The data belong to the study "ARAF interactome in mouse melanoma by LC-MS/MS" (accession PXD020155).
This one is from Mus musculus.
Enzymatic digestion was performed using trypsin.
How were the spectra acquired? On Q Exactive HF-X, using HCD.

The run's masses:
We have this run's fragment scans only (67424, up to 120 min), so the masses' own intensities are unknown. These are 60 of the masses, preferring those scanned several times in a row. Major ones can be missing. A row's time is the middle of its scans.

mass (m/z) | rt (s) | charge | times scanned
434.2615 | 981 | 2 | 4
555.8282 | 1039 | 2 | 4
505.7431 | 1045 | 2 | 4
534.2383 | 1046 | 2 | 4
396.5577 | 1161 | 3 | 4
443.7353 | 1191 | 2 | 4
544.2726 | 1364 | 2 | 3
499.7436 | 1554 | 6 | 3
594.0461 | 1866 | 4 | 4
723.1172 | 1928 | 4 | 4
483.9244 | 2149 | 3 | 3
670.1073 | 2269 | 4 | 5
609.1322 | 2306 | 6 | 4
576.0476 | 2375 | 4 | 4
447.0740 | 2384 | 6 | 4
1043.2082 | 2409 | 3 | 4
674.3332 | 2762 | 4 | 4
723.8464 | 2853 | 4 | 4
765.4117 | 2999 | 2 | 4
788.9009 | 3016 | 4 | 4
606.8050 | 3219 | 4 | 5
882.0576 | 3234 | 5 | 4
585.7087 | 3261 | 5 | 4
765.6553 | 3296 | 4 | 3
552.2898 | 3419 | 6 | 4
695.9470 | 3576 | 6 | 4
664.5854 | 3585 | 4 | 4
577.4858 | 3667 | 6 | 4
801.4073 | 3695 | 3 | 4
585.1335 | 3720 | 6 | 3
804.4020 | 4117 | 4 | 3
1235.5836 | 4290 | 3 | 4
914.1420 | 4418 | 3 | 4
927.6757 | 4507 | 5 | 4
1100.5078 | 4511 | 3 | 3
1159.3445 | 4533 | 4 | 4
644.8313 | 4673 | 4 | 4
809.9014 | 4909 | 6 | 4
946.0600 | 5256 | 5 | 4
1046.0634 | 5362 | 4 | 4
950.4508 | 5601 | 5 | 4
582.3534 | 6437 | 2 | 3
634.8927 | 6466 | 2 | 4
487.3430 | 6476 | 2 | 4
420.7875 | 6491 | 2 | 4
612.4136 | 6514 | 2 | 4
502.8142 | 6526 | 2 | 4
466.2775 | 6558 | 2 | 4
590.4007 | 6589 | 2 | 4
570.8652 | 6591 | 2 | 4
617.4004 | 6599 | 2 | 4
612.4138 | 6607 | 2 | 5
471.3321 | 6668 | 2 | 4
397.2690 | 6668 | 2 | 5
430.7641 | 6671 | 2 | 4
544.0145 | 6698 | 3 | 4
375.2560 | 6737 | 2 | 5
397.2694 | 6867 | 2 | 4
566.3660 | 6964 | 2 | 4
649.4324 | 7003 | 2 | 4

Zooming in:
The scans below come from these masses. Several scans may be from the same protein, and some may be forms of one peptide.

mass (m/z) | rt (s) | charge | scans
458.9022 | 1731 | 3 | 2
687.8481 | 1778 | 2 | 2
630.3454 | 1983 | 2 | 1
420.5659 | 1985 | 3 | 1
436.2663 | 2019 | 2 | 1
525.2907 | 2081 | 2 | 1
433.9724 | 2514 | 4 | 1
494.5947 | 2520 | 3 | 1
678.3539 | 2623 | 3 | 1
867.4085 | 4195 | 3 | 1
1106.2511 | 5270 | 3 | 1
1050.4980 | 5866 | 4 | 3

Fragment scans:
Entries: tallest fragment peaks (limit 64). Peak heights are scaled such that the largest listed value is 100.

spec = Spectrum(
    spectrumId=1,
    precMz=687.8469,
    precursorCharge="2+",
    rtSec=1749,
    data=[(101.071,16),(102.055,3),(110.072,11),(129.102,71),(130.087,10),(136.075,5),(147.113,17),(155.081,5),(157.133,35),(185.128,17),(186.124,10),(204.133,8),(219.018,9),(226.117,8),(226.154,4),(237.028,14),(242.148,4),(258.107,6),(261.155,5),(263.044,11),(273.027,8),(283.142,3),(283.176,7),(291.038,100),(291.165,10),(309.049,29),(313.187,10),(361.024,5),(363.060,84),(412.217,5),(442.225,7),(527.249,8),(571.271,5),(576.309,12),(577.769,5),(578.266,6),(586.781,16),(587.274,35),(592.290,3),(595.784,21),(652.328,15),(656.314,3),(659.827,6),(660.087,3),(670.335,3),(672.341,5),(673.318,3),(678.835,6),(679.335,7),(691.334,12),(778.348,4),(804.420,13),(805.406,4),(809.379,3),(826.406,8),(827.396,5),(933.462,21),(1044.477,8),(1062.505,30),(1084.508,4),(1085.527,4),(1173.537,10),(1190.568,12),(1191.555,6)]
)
Ranking:
* ALQEEIDRESGK - very high
From: Lysine-rich nucleolar protein 1 (Knop1, Q9Z2Q2)
Fragment ions: 129.102 is y1-H2O | 157.133 is a2 | 587.274 is y10-NH3^2 | 1062.505 is y9 | 595.784 is y10^2 | 933.462 is y8 | 185.128 is b2 | 147.113 is y1 | 101.071 is Imm-Q | 586.781 is y10-H2O^2 | 652.328 is y11^2 | 804.420 is y7 | 691.334 is y6 | 1190.568 is y10 | 576.309 is y5 | 130.087 is y1-NH3 | 1173.537 is y10-NH3 | 313.187 is b3 | 186.124 is y2-H2O | 291.165 is y3 | 204.133 is y2 | 679.335 is precursor-NH3^2 | 442.225 is b4 | 578.266 is b10-NH3^2 isotope | 258.107 is int QE | 678.835 is precursor-H2O^2 | 577.769 is b10-NH3^2 | 571.271 is b5 | 242.148 is int LQ | 102.055 is Imm-E

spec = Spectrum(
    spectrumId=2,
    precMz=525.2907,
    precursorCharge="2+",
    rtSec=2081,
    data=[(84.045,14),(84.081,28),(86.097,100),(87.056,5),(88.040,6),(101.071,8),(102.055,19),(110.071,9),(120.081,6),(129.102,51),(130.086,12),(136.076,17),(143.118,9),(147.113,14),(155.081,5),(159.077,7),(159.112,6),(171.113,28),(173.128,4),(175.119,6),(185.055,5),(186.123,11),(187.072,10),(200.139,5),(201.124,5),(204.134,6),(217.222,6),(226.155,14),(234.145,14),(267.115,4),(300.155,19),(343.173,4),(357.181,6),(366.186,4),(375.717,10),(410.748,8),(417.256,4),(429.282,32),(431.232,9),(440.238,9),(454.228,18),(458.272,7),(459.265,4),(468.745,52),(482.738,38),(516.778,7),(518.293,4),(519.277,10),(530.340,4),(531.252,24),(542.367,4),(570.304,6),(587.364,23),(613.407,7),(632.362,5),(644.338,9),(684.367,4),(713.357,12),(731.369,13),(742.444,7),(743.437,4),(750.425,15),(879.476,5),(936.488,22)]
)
Ranking:
* VAEAFARTGK - low
From: Glycerol-3-phosphate dehydrogenase 1-like protein (Gpd1l, Q3ULJ0) (or a close relative), if the peptide is right
Fragment ions: 129.102 is y1-H2O | 171.113 is b2 | 84.081 is Imm-K-NH3 | 102.055 is Imm-E | 300.155 is b3 | 750.425 is y7 | 147.113 is y1 | 84.045 is Imm-E-H2O | 130.086 is y1-NH3 | 186.123 is y2-H2O | 375.717 is y7^2 | 143.118 is a2 | 440.238 is y8^2 | 431.232 is y8-H2O^2 | 516.778 is precursor-NH3^2 | 120.081 is Imm-F | 204.134 is y2 | 879.476 is y8

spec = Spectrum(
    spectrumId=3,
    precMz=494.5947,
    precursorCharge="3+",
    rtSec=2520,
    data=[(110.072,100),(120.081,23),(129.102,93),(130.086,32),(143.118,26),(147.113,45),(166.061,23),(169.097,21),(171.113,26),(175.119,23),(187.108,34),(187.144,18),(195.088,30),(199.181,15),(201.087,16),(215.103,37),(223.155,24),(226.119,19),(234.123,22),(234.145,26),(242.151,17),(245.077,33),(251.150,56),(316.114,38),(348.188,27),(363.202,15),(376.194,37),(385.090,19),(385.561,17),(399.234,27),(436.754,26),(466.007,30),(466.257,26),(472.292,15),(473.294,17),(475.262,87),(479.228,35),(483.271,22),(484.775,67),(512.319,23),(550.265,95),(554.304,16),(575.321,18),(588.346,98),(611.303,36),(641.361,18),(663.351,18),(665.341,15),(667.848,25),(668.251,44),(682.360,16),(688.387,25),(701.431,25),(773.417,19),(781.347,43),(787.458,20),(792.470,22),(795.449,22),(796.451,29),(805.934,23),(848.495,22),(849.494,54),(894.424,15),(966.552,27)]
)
Ranking:
* THQEGDILLVNSR - very high
From: Lysine-rich nucleolar protein 1 (Knop1, Q9Z2Q2)
Fragment ions: 110.072 is Imm-H | 588.346 is y5 | 475.262 is y4 | 484.775 is y9-H2O^2 | 781.347 is b7 | 376.194 is y3 | 701.431 is y6 | 175.119 is y1 | 894.424 is b8
Looks chimeric with: VDEAVAVLQAHQAK (3+), giving 147.113 is y1 | 215.103 is b2 | 483.271 is y4 | 554.304 is y5 | 682.360 is y6 | 795.449 is y7

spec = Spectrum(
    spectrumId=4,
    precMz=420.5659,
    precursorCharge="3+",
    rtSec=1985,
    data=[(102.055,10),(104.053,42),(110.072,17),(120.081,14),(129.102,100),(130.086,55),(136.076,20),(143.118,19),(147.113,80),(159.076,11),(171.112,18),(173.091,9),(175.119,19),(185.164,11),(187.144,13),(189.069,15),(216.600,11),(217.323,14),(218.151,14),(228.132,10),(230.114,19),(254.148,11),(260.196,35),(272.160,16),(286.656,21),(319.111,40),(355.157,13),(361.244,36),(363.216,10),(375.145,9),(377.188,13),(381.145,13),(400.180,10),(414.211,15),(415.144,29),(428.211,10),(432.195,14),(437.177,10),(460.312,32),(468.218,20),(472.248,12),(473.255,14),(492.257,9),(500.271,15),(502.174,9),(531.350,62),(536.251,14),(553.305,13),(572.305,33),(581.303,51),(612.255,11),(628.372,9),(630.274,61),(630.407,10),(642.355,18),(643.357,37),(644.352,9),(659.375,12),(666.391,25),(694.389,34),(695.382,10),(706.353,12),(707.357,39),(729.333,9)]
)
Ranking:
* KSPDSDVAVTLK - very high
From: Eukaryotic translation initiation factor 5B (Eif5b, Q05D44)
Fragment ions: 129.102 is y1-H2O | 147.113 is y1 | 531.350 is y5 | 630.274 is b6 | 130.086 is y1-NH3 | 361.244 is y3 | 260.196 is y2 | 460.312 is y4 | 415.144 is int PDSD | 272.160 is int AVT | 254.148 is int AVT-H2O | 612.255 is b6-H2O | 428.211 is b4 | 729.333 is b7

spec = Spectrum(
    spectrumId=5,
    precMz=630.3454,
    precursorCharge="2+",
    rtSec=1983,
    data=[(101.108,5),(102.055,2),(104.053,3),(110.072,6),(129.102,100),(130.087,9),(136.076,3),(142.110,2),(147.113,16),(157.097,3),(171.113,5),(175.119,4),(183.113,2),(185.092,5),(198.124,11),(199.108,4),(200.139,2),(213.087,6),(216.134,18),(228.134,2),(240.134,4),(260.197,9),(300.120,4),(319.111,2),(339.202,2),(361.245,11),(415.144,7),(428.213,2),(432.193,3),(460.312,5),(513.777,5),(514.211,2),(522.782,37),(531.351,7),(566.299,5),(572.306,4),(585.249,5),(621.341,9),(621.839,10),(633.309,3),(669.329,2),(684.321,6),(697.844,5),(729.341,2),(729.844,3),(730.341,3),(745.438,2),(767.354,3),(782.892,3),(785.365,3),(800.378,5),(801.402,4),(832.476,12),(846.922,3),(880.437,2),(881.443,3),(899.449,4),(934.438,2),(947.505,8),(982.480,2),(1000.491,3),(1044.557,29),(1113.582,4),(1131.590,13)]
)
The same neutral mass as scan 4, in a different charge state and at about the same time. Shared peaks include that scan's b4, b7, y1, y2, y3, y4 and y5.
Ranking:
* KSPDSDVAVTLK - very high
From: Eukaryotic translation initiation factor 5B (Eif5b, Q05D44)
Fragment ions: 129.102 is y1-H2O | 522.782 is y10^2 | 1044.557 is y10 | 216.134 is b2 | 147.113 is y1 | 1131.590 is y11 | 832.476 is y8 | 361.245 is y3 | 198.124 is b2-H2O | 621.839 is precursor-NH3^2 | 130.087 is y1-NH3 | 260.197 is y2 | 621.341 is precursor-H2O^2 | 947.505 is y9 | 531.351 is y5 | 415.144 is int PDSD | 213.087 is int PD | 566.299 is y11^2 | 585.249 is int PDSDVA | 171.113 is int VA | 460.312 is y4 | 800.378 is b8 | 513.777 is y10-H2O^2 | 101.108 is a1 | 185.092 is int SP | 199.108 is b2-NH3 | 300.120 is int SPD | 1113.582 is b11 | 899.449 is b9 | 1000.491 is b10 | 881.443 is b9-H2O | 157.097 is int SP-CO | 729.341 is b7 | 745.438 is y7 | 428.213 is b4 | 514.211 is int PDSDV | 982.480 is b10-H2O

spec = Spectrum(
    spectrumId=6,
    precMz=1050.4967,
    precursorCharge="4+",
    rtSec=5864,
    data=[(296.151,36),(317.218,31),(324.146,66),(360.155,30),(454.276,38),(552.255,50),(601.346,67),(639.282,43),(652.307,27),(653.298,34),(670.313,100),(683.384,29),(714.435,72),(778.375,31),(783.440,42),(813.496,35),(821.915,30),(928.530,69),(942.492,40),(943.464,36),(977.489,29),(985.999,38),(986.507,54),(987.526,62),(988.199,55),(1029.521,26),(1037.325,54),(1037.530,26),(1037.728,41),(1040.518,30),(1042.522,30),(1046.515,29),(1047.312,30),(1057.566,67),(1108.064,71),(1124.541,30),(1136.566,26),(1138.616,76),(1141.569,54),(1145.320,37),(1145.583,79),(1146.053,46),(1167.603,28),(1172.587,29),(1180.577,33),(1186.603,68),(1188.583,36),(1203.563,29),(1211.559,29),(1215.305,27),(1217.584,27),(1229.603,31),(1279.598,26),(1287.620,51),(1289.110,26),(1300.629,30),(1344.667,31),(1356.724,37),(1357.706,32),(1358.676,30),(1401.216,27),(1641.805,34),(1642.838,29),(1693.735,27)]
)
Ranking: unassigned

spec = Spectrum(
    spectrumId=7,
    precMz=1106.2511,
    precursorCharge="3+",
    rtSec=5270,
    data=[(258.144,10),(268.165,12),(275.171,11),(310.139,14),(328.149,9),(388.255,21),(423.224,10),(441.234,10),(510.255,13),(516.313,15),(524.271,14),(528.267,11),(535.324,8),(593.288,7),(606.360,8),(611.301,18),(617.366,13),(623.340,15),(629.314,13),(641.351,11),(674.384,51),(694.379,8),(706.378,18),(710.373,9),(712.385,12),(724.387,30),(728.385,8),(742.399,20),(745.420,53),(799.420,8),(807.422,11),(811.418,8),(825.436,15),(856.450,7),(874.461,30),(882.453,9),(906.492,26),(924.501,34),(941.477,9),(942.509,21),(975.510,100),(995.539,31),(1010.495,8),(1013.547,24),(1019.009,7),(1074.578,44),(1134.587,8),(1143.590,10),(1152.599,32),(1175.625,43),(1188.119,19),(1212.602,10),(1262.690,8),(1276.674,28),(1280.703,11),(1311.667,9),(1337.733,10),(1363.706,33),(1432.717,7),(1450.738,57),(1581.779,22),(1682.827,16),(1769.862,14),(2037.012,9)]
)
Ranking: unidentified

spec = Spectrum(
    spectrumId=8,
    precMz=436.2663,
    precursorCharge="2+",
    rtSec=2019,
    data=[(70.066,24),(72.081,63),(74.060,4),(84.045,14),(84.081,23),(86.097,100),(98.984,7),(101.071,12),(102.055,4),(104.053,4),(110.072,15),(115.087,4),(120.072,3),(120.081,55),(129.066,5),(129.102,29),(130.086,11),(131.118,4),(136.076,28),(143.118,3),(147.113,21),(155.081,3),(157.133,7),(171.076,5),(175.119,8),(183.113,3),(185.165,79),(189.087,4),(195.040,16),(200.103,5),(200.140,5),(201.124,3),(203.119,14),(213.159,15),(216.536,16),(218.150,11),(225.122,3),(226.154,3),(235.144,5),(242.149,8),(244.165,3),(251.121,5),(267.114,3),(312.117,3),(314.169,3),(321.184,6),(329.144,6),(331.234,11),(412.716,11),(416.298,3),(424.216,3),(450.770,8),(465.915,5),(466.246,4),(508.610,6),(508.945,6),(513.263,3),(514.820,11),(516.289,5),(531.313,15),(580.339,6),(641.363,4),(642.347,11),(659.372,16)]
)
Ranking:
* VLQAELAK - very high
From: G kinase-anchoring protein 1 (Gkap1, Q9JMB0)
Fragment ions: 86.097 is Imm-L/I | 185.165 is a2 | 72.081 is Imm-V | 129.102 is y1-H2O | 84.081 is Imm-K-NH3 | 147.113 is y1 | 659.372 is y6 | 213.159 is b2 | 531.313 is y5 | 84.045 is Imm-E-H2O | 101.071 is Imm-Q | 642.347 is y6-NH3 | 130.086 is y1-NH3 | 218.150 is y2 | 331.234 is y3 | 242.149 is int LQ | 321.184 is y6-H2O^2 | 329.144 is int QAE | 200.103 is int QA | 200.140 is y2-H2O | 102.055 is Imm-E | 641.363 is y6-H2O | 314.169 is int AEL | 201.124 is y2-NH3

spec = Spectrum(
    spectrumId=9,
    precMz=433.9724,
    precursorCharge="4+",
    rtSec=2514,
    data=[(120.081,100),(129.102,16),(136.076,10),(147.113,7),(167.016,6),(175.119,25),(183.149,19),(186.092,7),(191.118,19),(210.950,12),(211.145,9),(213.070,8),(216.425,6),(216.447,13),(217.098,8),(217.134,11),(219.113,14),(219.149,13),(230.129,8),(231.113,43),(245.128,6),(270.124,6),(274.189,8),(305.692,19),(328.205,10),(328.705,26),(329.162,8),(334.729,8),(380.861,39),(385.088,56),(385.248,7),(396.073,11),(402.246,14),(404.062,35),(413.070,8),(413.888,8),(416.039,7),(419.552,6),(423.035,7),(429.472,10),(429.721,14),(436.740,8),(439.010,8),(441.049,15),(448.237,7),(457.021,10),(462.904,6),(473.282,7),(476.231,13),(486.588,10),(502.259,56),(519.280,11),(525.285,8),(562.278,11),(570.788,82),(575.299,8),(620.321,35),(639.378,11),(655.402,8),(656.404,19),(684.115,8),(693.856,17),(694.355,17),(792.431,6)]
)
Ranking:
* QFAFVHMRENAGAVR - very high
From: RNA-binding protein 14 (Rbm14, Q8C2Q3)
Fragment ions: 120.081 is Imm-F | 570.788 is y10^2 | 502.259 is y9^2 | 380.861 is y10^3 | 620.321 is y11^2 | 175.119 is y1 | 191.118 is int FA-CO | 694.355 is y12^2 isotope | 693.856 is y12^2 | 429.721 is precursor-NH3^4 | 402.246 is y4 | 219.113 is int FA | 476.231 is b4-H2O | 562.278 is y10-NH3^2 | 486.588 is y13^3 | 429.472 is precursor-H2O^4 | 413.888 is y11^3 | 575.299 is b5-H2O | 329.162 is b3-H2O | 274.189 is y2 | 436.740 is y8^2 | 473.282 is y5 | 462.904 is y12^3

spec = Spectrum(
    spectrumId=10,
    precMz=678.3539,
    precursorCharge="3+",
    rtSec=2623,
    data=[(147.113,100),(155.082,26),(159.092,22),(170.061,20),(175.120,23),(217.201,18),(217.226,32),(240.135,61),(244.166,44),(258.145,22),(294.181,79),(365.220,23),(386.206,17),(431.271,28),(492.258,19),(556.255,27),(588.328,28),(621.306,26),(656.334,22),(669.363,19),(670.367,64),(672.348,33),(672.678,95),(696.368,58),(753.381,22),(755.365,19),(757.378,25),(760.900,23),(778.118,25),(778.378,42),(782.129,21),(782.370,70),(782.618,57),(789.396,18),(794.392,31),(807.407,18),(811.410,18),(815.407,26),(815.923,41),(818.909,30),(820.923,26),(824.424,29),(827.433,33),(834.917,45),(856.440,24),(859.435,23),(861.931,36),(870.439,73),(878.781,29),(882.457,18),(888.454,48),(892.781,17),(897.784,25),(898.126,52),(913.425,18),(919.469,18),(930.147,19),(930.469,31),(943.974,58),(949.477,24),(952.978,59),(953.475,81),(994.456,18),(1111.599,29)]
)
Ranking:
* KEQQQSEANELRNLAFK - very high
From: G kinase-anchoring protein 1 (Gkap1, Q9JMB0)
Fragment ions: 147.113 is y1 | 672.678 is precursor-NH3^3 | 953.475 is y16^2 isotope | 294.181 is y2 | 870.439 is b15^2 | 240.135 is b2-H2O | 952.978 is y16^2 | 943.974 is b16^2 | 696.368 is y12^2 | 888.454 is y15^2 | 834.917 is b14^2 | 778.378 is b13^2 | 861.931 is b15-NH3^2 | 672.348 is precursor-H2O^3 | 824.424 is y14^2 | 431.271 is y7^2 | 588.328 is y10^2 | 365.220 is y3 | 258.145 is b2 | 386.206 is b3

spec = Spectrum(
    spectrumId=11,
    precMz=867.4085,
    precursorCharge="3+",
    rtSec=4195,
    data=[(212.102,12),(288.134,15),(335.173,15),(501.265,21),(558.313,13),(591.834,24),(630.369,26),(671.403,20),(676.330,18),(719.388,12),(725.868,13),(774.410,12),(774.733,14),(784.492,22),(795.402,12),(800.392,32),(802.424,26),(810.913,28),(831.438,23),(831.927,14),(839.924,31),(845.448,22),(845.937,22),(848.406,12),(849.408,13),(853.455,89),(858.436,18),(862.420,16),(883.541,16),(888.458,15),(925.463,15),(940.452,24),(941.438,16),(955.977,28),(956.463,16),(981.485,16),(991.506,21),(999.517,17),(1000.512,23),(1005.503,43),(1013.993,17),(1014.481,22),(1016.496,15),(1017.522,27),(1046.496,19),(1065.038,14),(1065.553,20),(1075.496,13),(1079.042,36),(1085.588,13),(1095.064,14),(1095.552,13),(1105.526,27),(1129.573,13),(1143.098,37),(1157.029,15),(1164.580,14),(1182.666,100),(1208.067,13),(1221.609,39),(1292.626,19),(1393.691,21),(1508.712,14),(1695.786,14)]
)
Ranking:
* WTGTQFGQWDTAGFENEEQKLK - high
From: Lysine-rich nucleolar protein 1 (Knop1, Q9Z2Q2)
Fragment ions: 1221.609 is y10 | 1017.522 is y8 | 940.452 is y16^2 | 1000.512 is y8-NH3 | 1393.691 is y12 | 1292.626 is y11 | 1013.993 is y17^2 | 999.517 is y8-H2O | 288.134 is b2 | 1157.029 is y20^2 | 1508.712 is y13 | 1164.580 is y9

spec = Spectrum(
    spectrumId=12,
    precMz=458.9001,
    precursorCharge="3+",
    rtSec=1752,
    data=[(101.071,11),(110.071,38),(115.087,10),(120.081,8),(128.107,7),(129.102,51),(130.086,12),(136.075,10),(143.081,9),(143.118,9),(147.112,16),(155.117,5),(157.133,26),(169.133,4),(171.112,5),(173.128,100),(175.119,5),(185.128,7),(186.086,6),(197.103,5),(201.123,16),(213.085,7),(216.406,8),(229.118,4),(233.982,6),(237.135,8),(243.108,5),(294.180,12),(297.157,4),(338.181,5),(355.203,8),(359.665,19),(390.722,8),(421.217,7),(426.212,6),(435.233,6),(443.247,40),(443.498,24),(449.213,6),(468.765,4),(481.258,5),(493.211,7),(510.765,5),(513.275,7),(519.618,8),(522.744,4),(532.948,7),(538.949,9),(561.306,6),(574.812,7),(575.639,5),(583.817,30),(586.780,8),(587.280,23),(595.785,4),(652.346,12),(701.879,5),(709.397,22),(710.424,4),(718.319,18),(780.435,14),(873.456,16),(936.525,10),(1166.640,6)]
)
The same neutral mass as scan 1, at another charge and at about the same time. Shared peaks include scan 1's b2, y1 and y10^2.
Ranking:
* ALQEEIDRESGK - low
From: Lysine-rich nucleolar protein 1 (Knop1, Q9Z2Q2), if the peptide is right
Fragment ions: 129.102 is y1-H2O | 157.133 is a2 | 587.280 is y10-NH3^2 | 147.112 is y1 | 130.086 is y1-NH3 | 101.071 is Imm-Q | 586.780 is y10-H2O^2 | 185.128 is b2 | 595.785 is y10^2 | 522.744 is y9-H2O^2
Looks chimeric with: AALGQGVAPVHTQK (3+), giving 143.081 is b2 | 513.275 is y4 | 709.397 is y6 | 780.435 is y7 | 936.525 is y9

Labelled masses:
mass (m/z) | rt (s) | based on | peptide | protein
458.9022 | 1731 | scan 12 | ALQEEIDRESGK (uncertain) | Knop1, if the peptide is right
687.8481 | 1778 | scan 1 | ALQEEIDRESGK | Knop1
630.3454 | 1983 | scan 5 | KSPDSDVAVTLK | Eif5b
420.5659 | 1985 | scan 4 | KSPDSDVAVTLK | Eif5b
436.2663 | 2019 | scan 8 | VLQAELAK | Gkap1
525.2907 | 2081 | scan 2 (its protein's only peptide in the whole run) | VAEAFARTGK (only a guess) | Gpd1l (or a close relative), if the peptide is right (rests on one peptide)
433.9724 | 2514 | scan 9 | QFAFVHMRENAGAVR | Rbm14
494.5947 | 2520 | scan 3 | THQEGDILLVNSR | Knop1
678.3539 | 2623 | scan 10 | KEQQQSEANELRNLAFK | Gkap1
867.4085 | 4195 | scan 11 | WTGTQFGQWDTAGFENEEQKLK | Knop1
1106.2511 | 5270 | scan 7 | unknown | -
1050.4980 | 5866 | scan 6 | unknown | -

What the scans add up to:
- Scans 1, 3 and 11: 3 peptides of Lysine-rich nucleolar protein 1 (Knop1, Q9Z2Q2). These scans cover residues 222-234, 338-349 and 374-395 of its 478 residues. Scan 12 may belong here too.
- Scans 8 and 10: 2 peptides of G kinase-anchoring protein 1 (Gkap1, Q9JMB0). These scans cover residues 63-79 and 342-349 of its 366 residues.